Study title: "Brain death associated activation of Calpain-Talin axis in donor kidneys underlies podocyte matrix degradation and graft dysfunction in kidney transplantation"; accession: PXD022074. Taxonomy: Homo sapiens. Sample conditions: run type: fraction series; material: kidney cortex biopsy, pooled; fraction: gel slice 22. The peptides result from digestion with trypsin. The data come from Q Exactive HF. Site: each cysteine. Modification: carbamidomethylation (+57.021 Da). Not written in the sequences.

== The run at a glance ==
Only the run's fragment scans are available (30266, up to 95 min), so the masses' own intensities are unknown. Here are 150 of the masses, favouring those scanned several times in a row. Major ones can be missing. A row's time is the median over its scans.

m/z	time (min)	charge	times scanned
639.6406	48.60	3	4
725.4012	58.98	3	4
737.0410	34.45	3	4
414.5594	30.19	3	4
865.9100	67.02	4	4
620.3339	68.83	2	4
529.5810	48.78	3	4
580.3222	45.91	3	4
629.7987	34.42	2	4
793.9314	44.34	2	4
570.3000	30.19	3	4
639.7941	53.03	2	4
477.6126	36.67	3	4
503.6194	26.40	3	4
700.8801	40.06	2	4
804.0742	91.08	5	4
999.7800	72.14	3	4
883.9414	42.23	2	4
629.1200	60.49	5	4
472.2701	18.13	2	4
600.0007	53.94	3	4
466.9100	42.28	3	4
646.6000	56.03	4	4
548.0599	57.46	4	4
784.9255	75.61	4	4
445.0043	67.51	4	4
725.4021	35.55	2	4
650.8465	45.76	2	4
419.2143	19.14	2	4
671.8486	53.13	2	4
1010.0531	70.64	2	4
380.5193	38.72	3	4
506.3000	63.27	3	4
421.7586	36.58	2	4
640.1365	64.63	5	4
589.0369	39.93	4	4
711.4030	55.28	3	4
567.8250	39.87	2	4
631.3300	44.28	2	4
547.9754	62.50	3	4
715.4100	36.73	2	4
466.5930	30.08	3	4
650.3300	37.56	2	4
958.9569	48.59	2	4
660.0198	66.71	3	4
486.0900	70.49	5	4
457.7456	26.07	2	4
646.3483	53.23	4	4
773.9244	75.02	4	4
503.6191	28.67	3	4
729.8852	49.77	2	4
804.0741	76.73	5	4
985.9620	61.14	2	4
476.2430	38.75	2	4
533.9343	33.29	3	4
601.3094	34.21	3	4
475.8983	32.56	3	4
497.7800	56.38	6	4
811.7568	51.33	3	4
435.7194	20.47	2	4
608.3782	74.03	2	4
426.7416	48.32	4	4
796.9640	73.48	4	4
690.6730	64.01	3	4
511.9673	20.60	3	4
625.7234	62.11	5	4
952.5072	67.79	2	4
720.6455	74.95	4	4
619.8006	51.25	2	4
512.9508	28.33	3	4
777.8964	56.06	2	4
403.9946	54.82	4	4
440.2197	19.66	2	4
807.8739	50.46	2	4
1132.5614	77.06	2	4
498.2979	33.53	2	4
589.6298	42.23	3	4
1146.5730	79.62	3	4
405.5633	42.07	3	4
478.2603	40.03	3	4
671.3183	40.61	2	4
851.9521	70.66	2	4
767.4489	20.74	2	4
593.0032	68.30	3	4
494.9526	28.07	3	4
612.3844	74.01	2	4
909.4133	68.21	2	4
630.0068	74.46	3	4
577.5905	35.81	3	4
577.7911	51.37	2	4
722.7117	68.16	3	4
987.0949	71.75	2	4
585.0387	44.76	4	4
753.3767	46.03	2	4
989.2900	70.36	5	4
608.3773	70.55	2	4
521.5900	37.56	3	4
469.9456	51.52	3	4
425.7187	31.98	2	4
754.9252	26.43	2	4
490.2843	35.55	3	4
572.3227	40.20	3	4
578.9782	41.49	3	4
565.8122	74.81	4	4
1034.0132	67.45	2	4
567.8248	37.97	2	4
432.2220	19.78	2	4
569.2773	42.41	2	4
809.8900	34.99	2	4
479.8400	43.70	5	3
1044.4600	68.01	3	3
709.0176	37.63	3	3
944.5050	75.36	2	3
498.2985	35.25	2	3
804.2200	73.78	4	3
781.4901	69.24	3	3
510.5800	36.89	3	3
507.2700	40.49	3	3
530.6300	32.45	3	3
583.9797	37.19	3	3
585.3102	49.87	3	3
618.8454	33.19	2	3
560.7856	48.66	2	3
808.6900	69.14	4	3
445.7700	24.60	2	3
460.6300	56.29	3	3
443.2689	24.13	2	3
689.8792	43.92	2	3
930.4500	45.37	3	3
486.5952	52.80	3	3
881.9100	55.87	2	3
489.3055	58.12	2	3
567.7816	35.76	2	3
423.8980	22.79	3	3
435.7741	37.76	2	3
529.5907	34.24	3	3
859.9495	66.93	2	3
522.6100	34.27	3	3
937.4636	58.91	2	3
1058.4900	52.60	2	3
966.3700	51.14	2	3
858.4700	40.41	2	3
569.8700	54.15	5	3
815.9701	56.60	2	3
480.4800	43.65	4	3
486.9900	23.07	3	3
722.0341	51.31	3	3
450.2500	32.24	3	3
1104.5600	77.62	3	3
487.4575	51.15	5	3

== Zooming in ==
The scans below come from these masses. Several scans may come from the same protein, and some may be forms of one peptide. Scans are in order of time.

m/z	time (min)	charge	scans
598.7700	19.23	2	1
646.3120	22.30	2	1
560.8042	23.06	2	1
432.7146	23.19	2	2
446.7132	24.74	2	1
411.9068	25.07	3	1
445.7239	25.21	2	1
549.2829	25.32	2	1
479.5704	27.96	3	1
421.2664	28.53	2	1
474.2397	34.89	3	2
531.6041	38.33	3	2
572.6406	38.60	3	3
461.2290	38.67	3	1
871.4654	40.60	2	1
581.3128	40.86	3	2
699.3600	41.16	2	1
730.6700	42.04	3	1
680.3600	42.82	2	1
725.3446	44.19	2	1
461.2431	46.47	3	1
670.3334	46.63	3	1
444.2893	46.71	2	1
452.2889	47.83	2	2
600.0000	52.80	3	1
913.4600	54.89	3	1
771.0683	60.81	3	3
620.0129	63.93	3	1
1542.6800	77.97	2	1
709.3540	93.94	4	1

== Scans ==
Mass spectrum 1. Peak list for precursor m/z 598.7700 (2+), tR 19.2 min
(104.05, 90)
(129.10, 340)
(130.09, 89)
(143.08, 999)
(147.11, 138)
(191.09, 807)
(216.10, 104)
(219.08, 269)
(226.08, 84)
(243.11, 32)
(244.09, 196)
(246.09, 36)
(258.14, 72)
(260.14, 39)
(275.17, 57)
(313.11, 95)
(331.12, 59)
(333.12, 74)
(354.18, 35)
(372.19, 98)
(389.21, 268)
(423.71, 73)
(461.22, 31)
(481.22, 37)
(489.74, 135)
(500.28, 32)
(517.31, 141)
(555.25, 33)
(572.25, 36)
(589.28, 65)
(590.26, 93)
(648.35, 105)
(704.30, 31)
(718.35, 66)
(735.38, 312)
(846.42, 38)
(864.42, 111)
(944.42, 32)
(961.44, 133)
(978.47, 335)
Assigned peaks: 147.11 is y1+, 275.17 is y2+, 389.21 is y3+, 517.31 is y4+, 648.35 is y5+, 735.38 is y6+, 864.42 is y7+, 978.47 is y8+, 489.74 is y8++, 555.25 is y9++, 219.08 is b2+, 333.12 is b3+, 129.10 is y1-H2O+, 130.09 is y1-NH3+, 258.14 is y2-NH3+, 372.19 is y3-NH3+, 500.28 is y4-NH3+, 846.42 is y7-H2O+, 423.71 is y7-H2O++, 961.44 is y8-NH3+, 481.22 is y8-NH3++, 191.09 is a2+, 590.26 is parent-NH3++, 216.10 is int NE-CO, 226.08 is int NE-H2O, 243.11 is int NQ, 244.09 is int NE, 246.09 is int MN, 260.14 is int MK, 313.11 is int NES-H2O, 331.12 is int NES, 461.22 is int SMKN, 104.05 is imm. M
Assignment: SMNESMKNQK [0.90]
From: Plasminogen receptor (KT) (PLGRKT, Q9HBL7)

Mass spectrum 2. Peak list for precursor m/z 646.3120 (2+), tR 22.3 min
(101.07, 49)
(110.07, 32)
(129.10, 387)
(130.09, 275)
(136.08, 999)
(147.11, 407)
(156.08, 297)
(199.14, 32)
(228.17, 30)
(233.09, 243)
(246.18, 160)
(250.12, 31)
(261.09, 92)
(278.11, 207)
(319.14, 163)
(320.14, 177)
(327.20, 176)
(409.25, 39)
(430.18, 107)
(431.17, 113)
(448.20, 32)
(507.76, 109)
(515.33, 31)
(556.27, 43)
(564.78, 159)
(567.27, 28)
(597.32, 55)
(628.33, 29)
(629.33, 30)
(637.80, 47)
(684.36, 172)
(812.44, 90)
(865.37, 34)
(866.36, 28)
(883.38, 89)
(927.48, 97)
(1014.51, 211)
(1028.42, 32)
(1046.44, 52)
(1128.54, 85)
Assigned peaks: 147.11 is y1+, 246.18 is y2+, 409.25 is y3+, 597.32 is y5+, 684.36 is y6+, 812.44 is y7+, 927.48 is y8+, 1014.51 is y9+, 507.76 is y9++, 1128.54 is y10+, 564.78 is y10++, 278.11 is b2+, 883.38 is b8+, 1046.44 is b9+, 129.10 is y1-H2O+, 130.09 is y1-NH3+, 228.17 is y2-H2O+, 556.27 is y10-NH3++, 261.09 is b2-NH3+, 865.37 is b8-H2O+, 866.36 is b8-NH3+, 1028.42 is b9-H2O+, 250.12 is a2+, 637.80 is parent-NH3++, 136.08 is imm. Y
Assignment: YNSDKSSTYVK [0.99]
From: Cathepsin D (CTSD, P07339)

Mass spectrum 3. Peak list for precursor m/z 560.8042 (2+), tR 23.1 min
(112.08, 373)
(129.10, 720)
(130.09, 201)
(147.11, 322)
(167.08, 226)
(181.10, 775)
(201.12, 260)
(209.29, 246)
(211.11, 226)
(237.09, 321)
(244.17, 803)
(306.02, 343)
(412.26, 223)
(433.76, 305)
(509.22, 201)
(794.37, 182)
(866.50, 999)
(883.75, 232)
Assigned peaks: none made
Assignment: no reliable match

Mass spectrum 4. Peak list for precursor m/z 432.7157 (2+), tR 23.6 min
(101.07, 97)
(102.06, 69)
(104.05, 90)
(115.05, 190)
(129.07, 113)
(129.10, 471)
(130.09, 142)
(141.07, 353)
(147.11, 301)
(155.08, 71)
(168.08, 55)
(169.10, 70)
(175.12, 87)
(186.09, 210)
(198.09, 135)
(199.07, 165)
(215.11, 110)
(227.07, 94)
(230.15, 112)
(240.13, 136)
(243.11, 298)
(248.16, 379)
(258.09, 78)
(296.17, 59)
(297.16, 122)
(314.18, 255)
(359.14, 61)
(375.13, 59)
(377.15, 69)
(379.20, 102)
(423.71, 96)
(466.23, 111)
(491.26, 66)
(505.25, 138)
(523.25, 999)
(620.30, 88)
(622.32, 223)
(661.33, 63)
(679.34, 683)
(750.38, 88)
Assigned peaks: 147.11 is y1+, 248.16 is y2+, 379.20 is y3+, 466.23 is y4+, 523.25 is y5+, 622.32 is y6+, 679.34 is y7+, 750.38 is y8+, 115.05 is b2+, 186.09 is b3+, 243.11 is b4+, 129.10 is y1-H2O+, 130.09 is y1-NH3+, 230.15 is y2-H2O+, 505.25 is y5-H2O+, 661.33 is y7-H2O+, 168.08 is b3-H2O+, 215.11 is a4+, 423.71 is parent-H2O++, 101.07 is int GA-CO, 129.07 is int GA, 377.15 is int GSMT, 104.05 is imm. M
Assignment: GGAGVGSMTK [0.99]
From: Small ribosomal subunit protein eS19 (RPS19, P39019)

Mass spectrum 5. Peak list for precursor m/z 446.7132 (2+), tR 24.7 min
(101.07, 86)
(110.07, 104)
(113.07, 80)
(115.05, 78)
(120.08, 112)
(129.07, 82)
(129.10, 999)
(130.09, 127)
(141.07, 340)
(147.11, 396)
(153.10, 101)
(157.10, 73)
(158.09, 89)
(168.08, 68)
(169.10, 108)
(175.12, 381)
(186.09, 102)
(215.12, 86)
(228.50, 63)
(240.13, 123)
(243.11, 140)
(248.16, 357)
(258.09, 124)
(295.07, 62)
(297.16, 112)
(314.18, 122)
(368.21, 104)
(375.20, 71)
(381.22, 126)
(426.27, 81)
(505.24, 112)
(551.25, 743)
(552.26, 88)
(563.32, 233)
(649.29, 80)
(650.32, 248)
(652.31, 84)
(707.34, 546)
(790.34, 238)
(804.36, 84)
Relative to scan 4, the neutral mass is about 27.99 Da heavier. The peaks in common include scan 4's b2+, b3+, b4+, y1+ and y2+. Moved by the same mass: that scan's y5+ to 551.25, y6+ to 650.32, y7+ to 707.34.
Assigned peaks: 147.11 is y1+, 248.16 is y2+, 551.25 is y5+, 650.32 is y6+, 707.34 is y7+, 115.05 is b2+, 186.09 is b3+, 243.11 is b4+, 129.10 is y1-H2O+, 130.09 is y1-NH3+, 168.08 is b3-H2O+, 158.09 is a3+, 215.12 is a4+
Assignment: GGAGVGS(fo)MTK [0.85]
From: Small ribosomal subunit protein eS19 (RPS19, P39019)

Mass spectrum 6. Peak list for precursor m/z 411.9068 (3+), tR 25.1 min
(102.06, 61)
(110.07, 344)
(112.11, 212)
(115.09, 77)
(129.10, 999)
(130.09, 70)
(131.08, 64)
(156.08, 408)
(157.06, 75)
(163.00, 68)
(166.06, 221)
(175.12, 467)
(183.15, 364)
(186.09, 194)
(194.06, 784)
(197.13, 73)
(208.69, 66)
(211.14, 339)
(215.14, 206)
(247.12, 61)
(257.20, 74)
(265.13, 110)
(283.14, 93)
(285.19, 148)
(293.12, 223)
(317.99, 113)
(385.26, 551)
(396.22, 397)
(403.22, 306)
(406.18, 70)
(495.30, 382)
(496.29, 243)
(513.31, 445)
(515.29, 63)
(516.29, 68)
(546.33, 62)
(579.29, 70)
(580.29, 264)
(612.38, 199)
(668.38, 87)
Assigned peaks: 156.08 is y1+, 668.38 is y6+, 211.14 is b2+, 396.22 is b4+, 112.11 is a1+, 183.15 is a2+, 110.07 is imm. H
Assignment: (+26)-IAGQVAAANKKH [0.40]
From: Small ribosomal subunit protein eS19 (RPS19, P39019), if the peptide is right

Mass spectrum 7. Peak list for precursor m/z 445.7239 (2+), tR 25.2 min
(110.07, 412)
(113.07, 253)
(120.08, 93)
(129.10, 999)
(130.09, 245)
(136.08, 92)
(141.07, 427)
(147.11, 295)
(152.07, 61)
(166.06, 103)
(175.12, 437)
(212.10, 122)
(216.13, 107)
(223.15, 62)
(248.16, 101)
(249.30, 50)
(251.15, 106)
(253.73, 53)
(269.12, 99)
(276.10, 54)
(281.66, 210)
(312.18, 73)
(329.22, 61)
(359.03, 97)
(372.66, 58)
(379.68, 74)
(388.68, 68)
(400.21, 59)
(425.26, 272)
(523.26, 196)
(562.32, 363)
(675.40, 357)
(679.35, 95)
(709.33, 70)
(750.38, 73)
Against scan 4, this peptide measures about 26.02 Da heavier. Shared peaks include that scan's y1+, y2+, y5+, y7+ and y8+. Moved by the same mass: that scan's b2+ to 141.07, b3+ to 212.10, b4+ to 269.12.
Assigned peaks: 147.11 is y1+, 248.16 is y2+, 523.26 is y5+, 679.35 is y7+, 750.38 is y8+, 141.07 is b2+, 212.10 is b3+, 269.12 is b4+, 129.10 is y1-H2O+, 130.09 is y1-NH3+, 113.07 is a2+
Assignment: (+26)-GGAGVGSMTK [0.85]
From: Small ribosomal subunit protein eS19 (RPS19, P39019)

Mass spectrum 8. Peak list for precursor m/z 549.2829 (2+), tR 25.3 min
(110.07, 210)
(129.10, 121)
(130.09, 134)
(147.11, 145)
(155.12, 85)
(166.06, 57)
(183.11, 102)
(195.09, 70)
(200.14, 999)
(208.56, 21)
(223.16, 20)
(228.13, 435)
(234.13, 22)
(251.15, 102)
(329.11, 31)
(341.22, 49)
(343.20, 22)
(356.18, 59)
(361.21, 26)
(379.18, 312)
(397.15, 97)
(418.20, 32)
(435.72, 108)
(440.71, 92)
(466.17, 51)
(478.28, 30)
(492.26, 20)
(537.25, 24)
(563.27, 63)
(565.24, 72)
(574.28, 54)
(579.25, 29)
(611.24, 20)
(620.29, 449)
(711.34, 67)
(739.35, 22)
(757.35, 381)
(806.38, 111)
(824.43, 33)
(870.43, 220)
Assigned peaks: 147.11 is y1+, 361.21 is y3+, 563.27 is y5+, 620.29 is y6+, 757.35 is y7+, 379.18 is y7++, 870.43 is y8+, 435.72 is y8++, 492.26 is y9++, 228.13 is b2+, 341.22 is b3+, 478.28 is b4+, 129.10 is y1-H2O+, 130.09 is y1-NH3+, 343.20 is y3-H2O+, 739.35 is y7-H2O+, 200.14 is a2+, 195.09 is int HG, 223.16 is int IH-CO, 251.15 is int IH, 397.15 is int HGSD, 110.07 is imm. H
Assignment: NIIHGSDS(fo)VK [0.75]
From: Nucleoside diphosphate kinase B (NME2, P22392) (or a close relative), if the peptide is right

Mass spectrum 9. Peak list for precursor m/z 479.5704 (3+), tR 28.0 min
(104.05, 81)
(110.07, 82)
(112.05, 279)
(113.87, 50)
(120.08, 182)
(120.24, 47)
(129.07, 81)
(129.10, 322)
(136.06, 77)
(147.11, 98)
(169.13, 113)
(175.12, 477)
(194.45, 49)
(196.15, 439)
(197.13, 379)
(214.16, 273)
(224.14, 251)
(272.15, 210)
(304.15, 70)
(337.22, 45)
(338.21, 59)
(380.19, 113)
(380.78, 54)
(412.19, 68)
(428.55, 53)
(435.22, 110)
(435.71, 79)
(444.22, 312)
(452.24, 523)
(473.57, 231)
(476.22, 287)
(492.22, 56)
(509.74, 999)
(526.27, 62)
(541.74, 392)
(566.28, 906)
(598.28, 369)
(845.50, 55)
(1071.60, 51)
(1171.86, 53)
Assigned peaks: 175.12 is y1+, 304.15 is y4++, 412.19 is y6++, 476.22 is y7++, 541.74 is y8++, 598.28 is y9++, 272.15 is y4-CH4SO++, 380.19 is y6-CH4SO++, 444.22 is y7-CH4SO++, 509.74 is y8-CH4SO++, 566.28 is y9-CH4SO++, 224.14 is b2-H2O+, 337.22 is b3-H2O+, 338.21 is b3-NH3+, 214.16 is a2+, 473.57 is parent-H2O+++, 104.05 is imm. M
Assignment: QLIMQSEM(ox)RER [0.99]
From: Plasminogen receptor (KT) (PLGRKT, Q9HBL7)

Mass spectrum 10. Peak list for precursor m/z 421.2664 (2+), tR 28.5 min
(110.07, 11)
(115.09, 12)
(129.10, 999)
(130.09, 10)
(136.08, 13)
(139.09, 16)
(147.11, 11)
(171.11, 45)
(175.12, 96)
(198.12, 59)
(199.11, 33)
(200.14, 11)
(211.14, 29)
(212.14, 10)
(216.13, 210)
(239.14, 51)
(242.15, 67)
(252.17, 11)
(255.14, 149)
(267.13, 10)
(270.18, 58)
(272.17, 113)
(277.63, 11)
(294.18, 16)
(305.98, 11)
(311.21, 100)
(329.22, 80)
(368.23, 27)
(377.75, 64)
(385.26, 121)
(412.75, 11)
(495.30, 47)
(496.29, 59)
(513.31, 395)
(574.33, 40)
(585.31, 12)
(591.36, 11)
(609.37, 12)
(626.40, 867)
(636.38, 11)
Assigned peaks: 175.12 is y1+, 272.17 is y2+, 385.26 is y3+, 513.31 is y4+, 626.40 is y5+, 377.75 is y6++, 216.13 is b2+, 329.22 is b3+, 255.14 is y2-NH3+, 368.23 is y3-NH3+, 495.30 is y4-H2O+, 496.29 is y4-NH3+, 609.37 is y5-NH3+, 198.12 is b2-H2O+, 199.11 is b2-NH3+, 311.21 is b3-H2O+, 412.75 is parent-NH3++, 211.14 is int LP, 242.15 is int LQ
Assignment: SKLQLPR [0.99]
From: Plasminogen receptor (KT) (PLGRKT, Q9HBL7)

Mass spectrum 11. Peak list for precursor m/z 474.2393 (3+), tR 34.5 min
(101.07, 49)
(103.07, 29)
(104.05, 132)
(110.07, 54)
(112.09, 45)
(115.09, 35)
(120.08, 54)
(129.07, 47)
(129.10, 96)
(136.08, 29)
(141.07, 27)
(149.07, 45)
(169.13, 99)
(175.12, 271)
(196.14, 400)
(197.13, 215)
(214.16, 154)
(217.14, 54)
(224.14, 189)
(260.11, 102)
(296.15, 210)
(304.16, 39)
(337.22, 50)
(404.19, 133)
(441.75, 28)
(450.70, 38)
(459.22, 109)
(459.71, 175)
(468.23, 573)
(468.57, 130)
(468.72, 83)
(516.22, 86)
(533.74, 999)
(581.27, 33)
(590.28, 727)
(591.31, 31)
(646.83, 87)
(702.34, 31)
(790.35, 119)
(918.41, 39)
Against scan 9, the neutral mass is about 15.99 Da lighter. The peaks in common include that scan's y1+. Shifted by that mass, divided by the ion's charge: that scan's y4++ to 296.15, y6++ to 404.19, y7++ to 468.23, y8++ to 533.74, y9++ to 590.28.
Assigned peaks: 175.12 is y1+, 304.16 is y2+, 591.31 is y4+, 296.15 is y4++, 404.19 is y6++, 468.23 is y7++, 533.74 is y8++, 590.28 is y9++, 646.83 is y10++, 702.34 is y5-H2O+, 790.35 is y6-NH3+, 918.41 is y7-NH3+, 459.22 is y7-H2O++, 459.71 is y7-NH3++, 581.27 is y9-H2O++, 224.14 is b2-H2O+, 337.22 is b3-H2O+, 101.07 is a1+, 214.16 is a2+, 468.57 is parent-NH3+++, 260.11 is int MQ, 104.05 is imm. M, 112.09 is imm. R-NH3
Assignment: QLIMQSEMRER [0.99]
From: Plasminogen receptor (KT) (PLGRKT, Q9HBL7)

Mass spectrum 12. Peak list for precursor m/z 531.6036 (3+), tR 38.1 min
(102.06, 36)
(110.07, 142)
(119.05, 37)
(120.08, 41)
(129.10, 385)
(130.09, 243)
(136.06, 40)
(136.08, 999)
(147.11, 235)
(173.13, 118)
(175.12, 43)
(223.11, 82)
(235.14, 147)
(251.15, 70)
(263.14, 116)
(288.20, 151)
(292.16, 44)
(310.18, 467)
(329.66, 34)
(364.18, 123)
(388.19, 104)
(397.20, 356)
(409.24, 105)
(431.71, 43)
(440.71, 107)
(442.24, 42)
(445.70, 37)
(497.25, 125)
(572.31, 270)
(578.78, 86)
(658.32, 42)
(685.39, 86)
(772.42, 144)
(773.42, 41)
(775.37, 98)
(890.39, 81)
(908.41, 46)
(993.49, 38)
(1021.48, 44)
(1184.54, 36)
Assigned peaks: 147.11 is y1+, 310.18 is y2+, 409.24 is y3+, 572.31 is y4+, 685.39 is y5+, 772.42 is y6+, 442.24 is b3+, 658.32 is b5+, 329.66 is b5++, 908.41 is b7+, 1021.48 is b8+, 1184.54 is b9+, 129.10 is y1-H2O+, 130.09 is y1-NH3+, 292.16 is y2-H2O+, 890.39 is b7-H2O+, 445.70 is b7-H2O++, 235.14 is int YV-CO, 263.14 is int YV, 364.18 is int YSI, 102.06 is imm. E, 136.08 is imm. Y
Assignment: GRK(succ)ESYSIYVYK [0.85]
From: Histone H2B type 3-B (H2BC26, Q8N257)

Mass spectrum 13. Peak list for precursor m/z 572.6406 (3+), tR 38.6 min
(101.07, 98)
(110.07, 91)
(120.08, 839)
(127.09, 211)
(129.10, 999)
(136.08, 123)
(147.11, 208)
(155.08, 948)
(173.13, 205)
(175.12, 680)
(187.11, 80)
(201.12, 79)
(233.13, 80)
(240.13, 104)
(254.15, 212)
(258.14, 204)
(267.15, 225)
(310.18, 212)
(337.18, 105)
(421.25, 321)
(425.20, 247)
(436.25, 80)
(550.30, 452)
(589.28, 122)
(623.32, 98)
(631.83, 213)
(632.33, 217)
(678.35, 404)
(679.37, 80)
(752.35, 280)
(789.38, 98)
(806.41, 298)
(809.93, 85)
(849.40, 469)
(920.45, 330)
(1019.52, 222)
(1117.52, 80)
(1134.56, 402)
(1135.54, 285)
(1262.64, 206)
Assigned peaks: 175.12 is y1+, 421.25 is y3+, 550.30 is y4+, 678.35 is y5+, 806.41 is y6+, 920.45 is y7+, 1019.52 is y8+, 1134.56 is y9+, 1262.64 is y10+, 631.83 is y10++, 809.93 is y14++, 155.08 is b2+, 254.15 is b3+, 789.38 is y6-NH3+, 1117.52 is y9-NH3+, 623.32 is y10-NH3++, 337.18 is b4-H2O+, 436.25 is b5-H2O+, 679.37 is b7-H2O+, 127.09 is a2+, 173.13 is int VT-CO, 201.12 is int VT, 240.13 is int GVT-H2O, 258.14 is int GVT, 101.07 is imm. Q, 120.08 is imm. F, 632.33 is y10++ 13C
Assignment: PGVTVKDVNQQEFVR [0.99]
From: Small ribosomal subunit protein eS19 (RPS19, P39019)

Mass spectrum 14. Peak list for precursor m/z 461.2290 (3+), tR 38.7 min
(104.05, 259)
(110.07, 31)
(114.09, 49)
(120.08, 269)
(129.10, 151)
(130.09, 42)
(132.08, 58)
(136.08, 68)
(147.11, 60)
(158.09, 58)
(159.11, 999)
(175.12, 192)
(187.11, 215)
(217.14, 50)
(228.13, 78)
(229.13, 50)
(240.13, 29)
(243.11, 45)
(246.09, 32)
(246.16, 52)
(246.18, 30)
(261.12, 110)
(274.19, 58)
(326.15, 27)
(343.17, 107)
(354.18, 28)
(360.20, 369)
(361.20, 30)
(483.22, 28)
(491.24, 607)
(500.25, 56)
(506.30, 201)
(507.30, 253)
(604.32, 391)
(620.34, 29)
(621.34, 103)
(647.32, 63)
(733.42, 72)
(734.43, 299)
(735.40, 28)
Assigned peaks: 175.12 is y1+, 246.16 is y2+, 360.20 is y3+, 491.24 is y4+, 604.32 is y5+, 243.11 is b2+, 500.25 is b4+, 647.32 is b5+, 158.09 is y1-NH3+, 229.13 is y2-NH3+, 343.17 is y3-NH3+, 354.18 is b3-NH3+, 483.22 is b4-NH3+, 246.09 is int MN, 104.05 is imm. M, 120.08 is imm. F
Assignment: NQKEFMLMNAR [0.99]
From: Plasminogen receptor (KT) (PLGRKT, Q9HBL7)

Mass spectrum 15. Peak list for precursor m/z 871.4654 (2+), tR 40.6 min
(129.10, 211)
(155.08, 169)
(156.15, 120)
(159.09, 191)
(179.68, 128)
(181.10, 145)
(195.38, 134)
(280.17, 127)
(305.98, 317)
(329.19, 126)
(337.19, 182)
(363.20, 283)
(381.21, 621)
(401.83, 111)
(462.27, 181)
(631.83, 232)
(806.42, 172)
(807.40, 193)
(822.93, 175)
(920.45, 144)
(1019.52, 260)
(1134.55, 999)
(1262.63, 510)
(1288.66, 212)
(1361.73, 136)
Compared with scan 13, this peptide measures about 26.02 Da heavier. Recurring here: that scan's y6+, y7+, y8+, y9+, y10+ and y10++. Moved by the same mass: scan 13's b2+ to 181.10, b3+ to 280.17.
Assigned peaks: 806.42 is y6+, 920.45 is y7+, 1019.52 is y8+, 1134.55 is y9+, 1262.63 is y10+, 631.83 is y10++, 1361.73 is y11+, 181.10 is b2+, 280.17 is b3+, 381.21 is b4+, 363.20 is b4-H2O+, 462.27 is b5-H2O+
Assignment: (+26)-PGVTVKDVNQQEFVR [0.80]
From: Small ribosomal subunit protein eS19 (RPS19, P39019), if the peptide is right

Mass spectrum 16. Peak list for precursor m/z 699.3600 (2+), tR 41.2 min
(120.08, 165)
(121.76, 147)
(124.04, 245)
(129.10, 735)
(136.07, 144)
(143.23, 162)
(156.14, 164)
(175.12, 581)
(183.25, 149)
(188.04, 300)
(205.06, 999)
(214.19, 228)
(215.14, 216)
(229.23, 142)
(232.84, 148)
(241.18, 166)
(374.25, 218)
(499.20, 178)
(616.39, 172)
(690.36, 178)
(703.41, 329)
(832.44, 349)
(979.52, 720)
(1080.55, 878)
Assigned peaks: 175.12 is y1+, 374.25 is y3+, 703.41 is y6+, 979.52 is y8+, 205.06 is b2+, 215.14 is int IT, 120.08 is imm. F
Assignment: GM(ox)ITFESIEKAR [0.99]
From: Plasminogen receptor (KT) (PLGRKT, Q9HBL7)

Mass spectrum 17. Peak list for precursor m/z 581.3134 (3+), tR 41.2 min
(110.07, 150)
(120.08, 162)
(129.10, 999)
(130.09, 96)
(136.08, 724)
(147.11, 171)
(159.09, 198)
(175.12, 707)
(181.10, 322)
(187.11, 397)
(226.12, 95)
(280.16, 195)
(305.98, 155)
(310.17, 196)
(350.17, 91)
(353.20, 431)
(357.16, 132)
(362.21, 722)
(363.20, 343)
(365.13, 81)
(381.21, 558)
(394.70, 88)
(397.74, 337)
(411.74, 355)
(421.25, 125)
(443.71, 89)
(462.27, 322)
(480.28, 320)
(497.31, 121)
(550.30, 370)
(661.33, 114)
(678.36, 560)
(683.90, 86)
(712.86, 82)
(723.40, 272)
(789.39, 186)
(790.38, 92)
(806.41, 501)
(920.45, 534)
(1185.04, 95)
Relative to scan 13, the neutral mass is about 26.02 Da heavier. Recurring here: that scan's y1+, y3+, y4+, y5+, y6+ and y7+. Shifted by that mass: scan 13's b2+ to 181.10, b3+ to 280.16.
Assigned peaks: 175.12 is y1+, 421.25 is y3+, 550.30 is y4+, 678.36 is y5+, 806.41 is y6+, 920.45 is y7+, 181.10 is b2+, 280.16 is b3+, 381.21 is b4+, 480.28 is b5+, 723.40 is b7+, 362.21 is b7++, 411.74 is b8++, 661.33 is b12++, 789.39 is y6-NH3+, 394.70 is y6-H2O++, 363.20 is b4-H2O+, 462.27 is b5-H2O+, 353.20 is b7-H2O++, 120.08 is imm. F
Assignment: (+26)-PGVTVKDVNQQEFVR [0.85]
From: Small ribosomal subunit protein eS19 (RPS19, P39019)

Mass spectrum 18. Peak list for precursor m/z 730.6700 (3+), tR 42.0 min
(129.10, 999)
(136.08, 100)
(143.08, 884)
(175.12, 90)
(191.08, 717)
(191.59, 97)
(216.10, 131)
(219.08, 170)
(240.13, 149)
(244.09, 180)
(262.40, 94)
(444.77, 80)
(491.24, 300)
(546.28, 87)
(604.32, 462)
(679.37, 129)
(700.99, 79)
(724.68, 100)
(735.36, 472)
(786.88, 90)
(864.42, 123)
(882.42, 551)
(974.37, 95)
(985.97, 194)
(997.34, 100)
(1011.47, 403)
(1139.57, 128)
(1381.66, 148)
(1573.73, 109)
Assigned peaks: 175.12 is y1+, 491.24 is y4+, 604.32 is y5+, 735.36 is y6+, 882.42 is y7+, 1011.47 is y8+, 1139.57 is y9+, 1381.66 is y11+, 864.42 is y14++, 985.97 is y16++, 219.08 is b2+, 191.08 is a2+, 216.10 is int NE-CO, 244.09 is int NE
Assignment: SMNESMKNQKEFMLMNAR at M+1 [0.98]
From: Plasminogen receptor (KT) (PLGRKT, Q9HBL7)

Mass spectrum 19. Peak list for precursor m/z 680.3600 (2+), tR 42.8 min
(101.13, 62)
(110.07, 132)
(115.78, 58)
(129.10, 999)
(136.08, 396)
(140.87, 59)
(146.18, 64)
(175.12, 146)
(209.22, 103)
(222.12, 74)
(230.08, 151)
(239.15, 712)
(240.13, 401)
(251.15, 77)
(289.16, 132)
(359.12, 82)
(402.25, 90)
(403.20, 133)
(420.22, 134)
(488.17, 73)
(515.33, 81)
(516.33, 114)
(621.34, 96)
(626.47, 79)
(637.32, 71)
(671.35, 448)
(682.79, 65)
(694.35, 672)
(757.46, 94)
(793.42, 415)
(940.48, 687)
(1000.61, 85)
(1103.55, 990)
Assigned peaks: 175.12 is y1+, 637.32 is y5+, 694.35 is y6+, 793.42 is y7+, 940.48 is y8+, 1103.55 is y9+, 420.22 is b3+, 239.15 is b2-H2O+, 240.13 is b2-NH3+, 403.20 is b3-NH3+, 671.35 is parent-H2O++, 136.08 is imm. Y
Assignment: QKYFVGYLGER [0.99]
From: Arachidonate 5-lipoxygenase-activating protein (ALOX5AP, P20292)

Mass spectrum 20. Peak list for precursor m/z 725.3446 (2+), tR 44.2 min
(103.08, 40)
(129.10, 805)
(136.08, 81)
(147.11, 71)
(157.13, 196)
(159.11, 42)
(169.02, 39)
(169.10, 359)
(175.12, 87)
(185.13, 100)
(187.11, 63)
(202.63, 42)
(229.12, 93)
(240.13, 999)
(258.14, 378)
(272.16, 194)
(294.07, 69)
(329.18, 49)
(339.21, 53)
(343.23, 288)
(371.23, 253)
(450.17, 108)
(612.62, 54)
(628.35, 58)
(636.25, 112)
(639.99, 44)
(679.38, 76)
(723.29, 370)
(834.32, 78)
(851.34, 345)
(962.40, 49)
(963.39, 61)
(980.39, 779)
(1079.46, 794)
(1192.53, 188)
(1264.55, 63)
Assigned peaks: 294.07 is y2+, 450.17 is y3+, 636.25 is y4+, 723.29 is y5+, 851.34 is y6+, 980.39 is y7+, 1079.46 is y8+, 1192.53 is y9+, 187.11 is b2+, 258.14 is b3+, 371.23 is b4+, 834.32 is y6-NH3+, 169.10 is b2-H2O+, 240.13 is b3-H2O+, 159.11 is a2+, 343.23 is a4+, 157.13 is int AI-CO, 185.13 is int AI, 229.12 is int VE, 272.16 is int SAI
Assignment: VSAIVEQSWRDC [0.99]
From: Ubiquitin-conjugating enzyme E2 A (UBE2A, P49459)

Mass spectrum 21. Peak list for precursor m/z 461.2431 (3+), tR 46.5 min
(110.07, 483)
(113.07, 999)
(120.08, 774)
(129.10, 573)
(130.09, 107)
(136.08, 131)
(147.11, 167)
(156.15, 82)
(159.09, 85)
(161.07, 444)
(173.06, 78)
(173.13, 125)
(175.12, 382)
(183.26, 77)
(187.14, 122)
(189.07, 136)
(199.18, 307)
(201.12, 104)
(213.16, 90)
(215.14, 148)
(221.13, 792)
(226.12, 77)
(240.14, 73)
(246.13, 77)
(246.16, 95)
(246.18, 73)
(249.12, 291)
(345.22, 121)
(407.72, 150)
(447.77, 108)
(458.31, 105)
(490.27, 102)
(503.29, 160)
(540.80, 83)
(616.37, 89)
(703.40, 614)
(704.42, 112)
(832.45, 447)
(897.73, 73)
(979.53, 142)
Relative to scan 16, the neutral mass is about 16.00 Da lighter. Shared peaks include scan 16's y1+, y6+ and y8+. Shifted by that mass: that scan's b2+ to 189.07.
Assigned peaks: 175.12 is y1+, 246.16 is y2+, 503.29 is y4+, 616.37 is y5+, 703.40 is y6+, 832.45 is y7+, 979.53 is y8+, 490.27 is y8++, 540.80 is y9++, 189.07 is b2+, 407.72 is y7-H2O++, 161.07 is a2+, 120.08 is imm. F
Assignment: GMITFESIEKAR [0.99]
From: Plasminogen receptor (KT) (PLGRKT, Q9HBL7)

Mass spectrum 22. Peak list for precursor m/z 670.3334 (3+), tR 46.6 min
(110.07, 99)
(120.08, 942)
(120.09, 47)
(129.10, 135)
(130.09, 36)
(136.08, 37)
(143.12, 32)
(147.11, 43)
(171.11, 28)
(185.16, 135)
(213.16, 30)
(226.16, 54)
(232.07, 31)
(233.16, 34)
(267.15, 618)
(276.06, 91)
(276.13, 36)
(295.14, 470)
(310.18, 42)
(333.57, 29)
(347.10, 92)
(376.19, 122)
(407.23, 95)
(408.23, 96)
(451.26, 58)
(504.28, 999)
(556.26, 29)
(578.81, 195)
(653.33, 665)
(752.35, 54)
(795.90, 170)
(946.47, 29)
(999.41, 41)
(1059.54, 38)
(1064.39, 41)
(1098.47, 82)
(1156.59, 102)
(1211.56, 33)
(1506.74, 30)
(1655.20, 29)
Assigned peaks: 147.11 is y1+, 310.18 is y2+, 407.23 is y3+, 504.28 is y4+, 1059.54 is y9+, 1156.59 is y10+, 578.81 is y10++, 295.14 is b2+, 408.23 is b3+, 129.10 is y1-H2O+, 130.09 is y1-NH3+, 267.15 is a2+, 143.12 is int VA-CO, 171.11 is int VA, 185.16 is int IV-CO, 213.16 is int IV, 232.07 is int AC, 276.06 is int CD, 347.10 is int ACD, 451.26 is int PPQK, 653.33 is int PPQKSD, 120.08 is imm. F, 136.08 is imm. Y
Assignment: FFIVACDPPQKSDPPYK [0.99]
From: Ribonuclease K6 (RNASE6, Q93091)

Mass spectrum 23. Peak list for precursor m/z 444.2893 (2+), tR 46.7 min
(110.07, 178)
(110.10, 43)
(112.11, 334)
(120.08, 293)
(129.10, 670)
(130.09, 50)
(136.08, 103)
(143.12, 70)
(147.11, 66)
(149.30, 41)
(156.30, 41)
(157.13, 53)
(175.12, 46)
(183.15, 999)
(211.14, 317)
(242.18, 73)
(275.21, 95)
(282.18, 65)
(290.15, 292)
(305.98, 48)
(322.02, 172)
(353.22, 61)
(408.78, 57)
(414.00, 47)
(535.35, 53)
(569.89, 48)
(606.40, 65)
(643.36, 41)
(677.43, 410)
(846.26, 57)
Assigned peaks: 147.11 is y1+, 275.21 is y2+, 535.35 is y4+, 606.40 is y5+, 677.43 is y6+, 211.14 is b2+, 282.18 is b3+, 353.22 is b4+, 129.10 is y1-H2O+, 130.09 is y1-NH3+, 183.15 is a2+, 242.18 is int LK, 290.15 is int AAF, 120.08 is imm. F
Assignment: (+26)-ALAAFLKK [0.85]
From: Small ribosomal subunit protein eS19 (RPS19, P39019)

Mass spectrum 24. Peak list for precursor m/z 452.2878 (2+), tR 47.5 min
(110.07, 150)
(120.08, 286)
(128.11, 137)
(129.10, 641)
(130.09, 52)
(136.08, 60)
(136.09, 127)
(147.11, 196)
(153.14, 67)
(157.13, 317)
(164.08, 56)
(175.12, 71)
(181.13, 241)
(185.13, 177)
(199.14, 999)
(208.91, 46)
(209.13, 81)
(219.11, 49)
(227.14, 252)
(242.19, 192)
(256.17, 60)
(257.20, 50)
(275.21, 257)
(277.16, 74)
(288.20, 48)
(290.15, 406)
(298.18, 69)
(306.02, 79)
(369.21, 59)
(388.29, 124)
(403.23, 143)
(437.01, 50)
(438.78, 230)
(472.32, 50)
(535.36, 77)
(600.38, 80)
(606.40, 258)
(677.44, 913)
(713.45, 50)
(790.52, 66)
Against scan 23, the neutral mass is about 16.00 Da heavier. The peaks in common include that scan's y1+, y2+, y4+, y5+ and y6+. Shifted by that mass: that scan's b2+ to 227.14, b3+ to 298.18, b4+ to 369.21.
Assigned peaks: 147.11 is y1+, 275.21 is y2+, 388.29 is y3+, 535.36 is y4+, 606.40 is y5+, 677.44 is y6+, 790.52 is y7+, 227.14 is b2+, 298.18 is b3+, 369.21 is b4+, 129.10 is y1-H2O+, 130.09 is y1-NH3+, 257.20 is y2-H2O+, 209.13 is b2-H2O+, 199.14 is a2+, 157.13 is int LA-CO, 185.13 is int LA, 219.11 is int AF, 242.19 is int LK, 256.17 is int LAA, 290.15 is int AAF, 403.23 is int LAAF, 120.08 is imm. F
Assignment: (ac)-ALAAFLKK [0.85]
From: Small ribosomal subunit protein eS19 (RPS19, P39019)

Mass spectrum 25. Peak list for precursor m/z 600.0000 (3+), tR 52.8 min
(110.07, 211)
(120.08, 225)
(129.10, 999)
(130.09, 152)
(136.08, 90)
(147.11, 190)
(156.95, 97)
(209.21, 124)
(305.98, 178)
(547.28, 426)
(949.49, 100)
Assigned peaks: 147.11 is y1+, 129.10 is b2++, 130.09 is y1-NH3+, 110.07 is imm. H
Assignment: KKEVHVLCLGLDNSGK at M+1 [0.60]; alternatively LDMIPDLKAMNPLKAK [0.05]
The fragments do not clearly separate these candidates.
From: ADP-ribosylation factor-like protein 6 (ARL6, Q9H0F7), if the peptide is right

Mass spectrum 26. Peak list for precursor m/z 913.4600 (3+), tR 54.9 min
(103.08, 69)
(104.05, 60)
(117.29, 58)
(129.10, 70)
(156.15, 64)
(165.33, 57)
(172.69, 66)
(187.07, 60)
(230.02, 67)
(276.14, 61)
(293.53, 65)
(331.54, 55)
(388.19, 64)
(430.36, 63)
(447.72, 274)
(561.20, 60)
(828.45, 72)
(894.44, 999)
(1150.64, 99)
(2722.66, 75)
Assigned peaks: 894.44 is y8+, 447.72 is y8++, 187.07 is b2+, 828.45 is b8+
Assignment: DAETGKILWQGTEDLSVPGVEHEAR at M+1 [0.60]
From: Retinal rod rhodopsin-sensitive cGMP 3',5'-cyclic phosphodiesterase subunit delta (PDE6D, O43924), if the peptide is right

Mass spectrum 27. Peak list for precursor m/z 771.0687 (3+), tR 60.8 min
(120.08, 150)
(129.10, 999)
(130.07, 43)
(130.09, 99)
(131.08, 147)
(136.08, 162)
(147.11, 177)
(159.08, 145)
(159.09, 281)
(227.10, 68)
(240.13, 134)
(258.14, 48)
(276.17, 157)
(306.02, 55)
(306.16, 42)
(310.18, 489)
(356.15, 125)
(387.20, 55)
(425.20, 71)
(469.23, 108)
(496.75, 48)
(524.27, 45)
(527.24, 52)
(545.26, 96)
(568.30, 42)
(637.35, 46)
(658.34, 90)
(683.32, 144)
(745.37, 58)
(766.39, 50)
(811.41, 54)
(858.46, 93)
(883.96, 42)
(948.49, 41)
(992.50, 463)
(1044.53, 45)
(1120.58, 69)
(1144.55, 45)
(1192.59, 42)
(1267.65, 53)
Assigned peaks: 147.11 is y1+, 310.18 is y2+, 425.20 is y3+, 524.27 is y4+, 637.35 is y5+, 766.39 is y6+, 992.50 is y8+, 496.75 is y8++, 1120.58 is y9+, 1267.65 is y10+, 883.96 is y14++, 948.49 is y15++, 159.08 is b2+, 545.26 is b5+, 658.34 is b6+, 745.37 is b7+, 858.46 is b8+, 1044.53 is b9+, 129.10 is y1-H2O+, 130.09 is y1-NH3+, 527.24 is b5-H2O+, 131.08 is a2+, 227.10 is int PE, 240.13 is int EK-H2O, 258.14 is int EK, 276.17 is int FK, 356.15 is int PEE, 387.20 is int SLW, 469.23 is int PEEL, 568.30 is int PEELV, 683.32 is int PEELVD, 120.08 is imm. F, 136.08 is imm. Y, 159.09 is imm. W
Assignment: SAEKEISLWFKPEELVDYK [0.99]
From: Nucleoside diphosphate kinase B (NME2, P22392)

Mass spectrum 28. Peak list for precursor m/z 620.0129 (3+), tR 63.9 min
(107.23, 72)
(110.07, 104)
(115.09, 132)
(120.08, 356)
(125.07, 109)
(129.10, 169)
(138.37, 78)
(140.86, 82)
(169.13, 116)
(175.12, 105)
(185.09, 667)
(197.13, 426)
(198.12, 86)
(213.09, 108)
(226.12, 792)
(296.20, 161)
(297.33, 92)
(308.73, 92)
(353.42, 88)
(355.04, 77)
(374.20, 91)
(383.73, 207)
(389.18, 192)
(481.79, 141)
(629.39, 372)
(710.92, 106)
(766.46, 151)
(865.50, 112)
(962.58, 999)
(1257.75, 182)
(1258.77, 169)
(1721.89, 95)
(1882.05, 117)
Assigned peaks: 629.39 is y5+, 766.46 is y6+, 383.73 is y6++, 962.58 is y8+, 481.79 is y8++, 1257.75 is y11+, 710.92 is y12++, 213.09 is b2+, 185.09 is a2+, 169.13 is int PV-CO, 197.13 is int PV, 198.12 is int PQ-CO, 226.12 is int PQ, 296.20 is int PVV, 389.18 is int PQY, 110.07 is imm. H
Assignment: DPPQYPVVPVHLDRII [0.90]
From: Non-secretory ribonuclease (RNASE2, P10153)

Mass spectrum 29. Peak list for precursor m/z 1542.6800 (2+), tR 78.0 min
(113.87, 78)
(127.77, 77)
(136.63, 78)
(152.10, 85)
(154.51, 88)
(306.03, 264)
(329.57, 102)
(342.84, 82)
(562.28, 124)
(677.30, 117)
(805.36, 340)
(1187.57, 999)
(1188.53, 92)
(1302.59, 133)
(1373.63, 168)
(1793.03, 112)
Assigned peaks: 562.28 is y4+, 677.30 is y5+, 805.36 is y6+, 1187.57 is y9+, 1302.59 is y10+, 1373.63 is y11+
Assignment: DAANCWTSLLESEYAADPWVQDQMQR [0.60]
From: NudC domain-containing protein 2 (NUDCD2, Q8WVJ2), if the peptide is right

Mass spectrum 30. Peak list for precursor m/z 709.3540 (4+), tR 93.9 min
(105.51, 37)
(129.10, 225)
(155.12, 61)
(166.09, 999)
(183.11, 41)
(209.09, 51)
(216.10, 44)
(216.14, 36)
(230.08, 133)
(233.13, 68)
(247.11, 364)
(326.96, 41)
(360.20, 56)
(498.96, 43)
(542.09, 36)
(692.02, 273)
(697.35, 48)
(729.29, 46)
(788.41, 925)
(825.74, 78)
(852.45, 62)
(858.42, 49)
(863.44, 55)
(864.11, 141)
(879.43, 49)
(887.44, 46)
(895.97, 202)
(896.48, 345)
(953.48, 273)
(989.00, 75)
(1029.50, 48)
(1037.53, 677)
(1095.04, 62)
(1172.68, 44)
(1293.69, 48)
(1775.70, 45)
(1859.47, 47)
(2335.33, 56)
Assigned peaks: 788.41 is y14++, 852.45 is y15++, 895.97 is y16++, 953.48 is y17++, 989.00 is y18++, 1037.53 is y19++, 692.02 is y19+++, 825.74 is y23+++, 863.44 is y24+++, 247.11 is b2+, 360.20 is b3+, 887.44 is b25+++, 183.11 is b2-CH4SO+, 697.35 is b7-CH4SO+, 216.10 is int TN, 216.14 is int SK, 896.48 is y16++ 13C
Assignment: VM(ox)LGETNPADSKPGTIRGDFCIQVGR [0.90]
From: Nucleoside diphosphate kinase B (NME2, P22392) (or a close relative)

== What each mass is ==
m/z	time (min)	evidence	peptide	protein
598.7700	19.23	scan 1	SMNESMKNQK	PLGRKT
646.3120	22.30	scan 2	YNSDKSSTYVK	CTSD
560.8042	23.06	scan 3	no label	-
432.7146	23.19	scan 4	GGAGVGSMTK	RPS19
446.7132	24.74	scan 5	GGAGVGS(fo)MTK	RPS19
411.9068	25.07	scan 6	(+26)-IAGQVAAANKKH (only a guess)	RPS19, if the peptide is right
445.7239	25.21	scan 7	(+26)-GGAGVGSMTK	RPS19
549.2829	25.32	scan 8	NIIHGSDS(fo)VK (uncertain)	NME2 (or a close relative), if the peptide is right
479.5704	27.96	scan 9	QLIMQSEM(ox)RER	PLGRKT
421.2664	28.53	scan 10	SKLQLPR	PLGRKT
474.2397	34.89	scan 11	QLIMQSEMRER	PLGRKT
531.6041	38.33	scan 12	GRK(succ)ESYSIYVYK	H2BC26
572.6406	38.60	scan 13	PGVTVKDVNQQEFVR	RPS19
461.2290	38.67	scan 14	NQKEFMLMNAR	PLGRKT
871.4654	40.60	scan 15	(+26)-PGVTVKDVNQQEFVR (uncertain)	RPS19, if the peptide is right
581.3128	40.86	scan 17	(+26)-PGVTVKDVNQQEFVR	RPS19
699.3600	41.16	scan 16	GM(ox)ITFESIEKAR	PLGRKT
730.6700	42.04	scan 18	SMNESMKNQKEFMLMNAR at M+1	PLGRKT
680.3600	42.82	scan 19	QKYFVGYLGER	ALOX5AP
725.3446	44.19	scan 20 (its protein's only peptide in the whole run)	VSAIVEQSWRDC	UBE2A (rests on one peptide)
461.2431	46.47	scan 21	GMITFESIEKAR	PLGRKT
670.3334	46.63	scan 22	FFIVACDPPQKSDPPYK	RNASE6
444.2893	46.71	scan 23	(+26)-ALAAFLKK	RPS19
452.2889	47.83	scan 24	(ac)-ALAAFLKK	RPS19
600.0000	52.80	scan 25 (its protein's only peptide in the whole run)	KKEVHVLCLGLDNSGK at M+1 (uncertain)	ARL6, if the peptide is right (rests on one peptide)
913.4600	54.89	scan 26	DAETGKILWQGTEDLSVPGVEHEAR at M+1 (uncertain)	PDE6D, if the peptide is right
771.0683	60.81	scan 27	SAEKEISLWFKPEELVDYK	NME2
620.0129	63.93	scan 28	DPPQYPVVPVHLDRII	RNASE2
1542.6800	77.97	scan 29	DAANCWTSLLESEYAADPWVQDQMQR (uncertain)	NUDCD2, if the peptide is right
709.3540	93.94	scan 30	VM(ox)LGETNPADSKPGTIRGDFCIQVGR	NME2 (or a close relative)

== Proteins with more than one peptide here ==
- Scans 1, 9, 10, 11, 14, 16, 18 and 21: 6 peptides of Plasminogen receptor (KT) (PLGRKT, Q9HBL7). These scans cover residues 8-25, 31-41 and 119-137 of its 147 residues.
- Scans 4, 5, 7, 13, 17, 23 and 24: 3 peptides of Small ribosomal subunit protein eS19 (RPS19, P39019). These scans cover residues 2-24 and 68-77 of its 145 residues. Scans 6 and 15 may belong here too.
- Scans 27 and 30: 2 peptides of Nucleoside diphosphate kinase B (NME2, P22392). These scans cover residues 89-114 and 125-143 of its 152 residues. 1 of the peptides could also come from a close relative. Scan 8 may belong here too.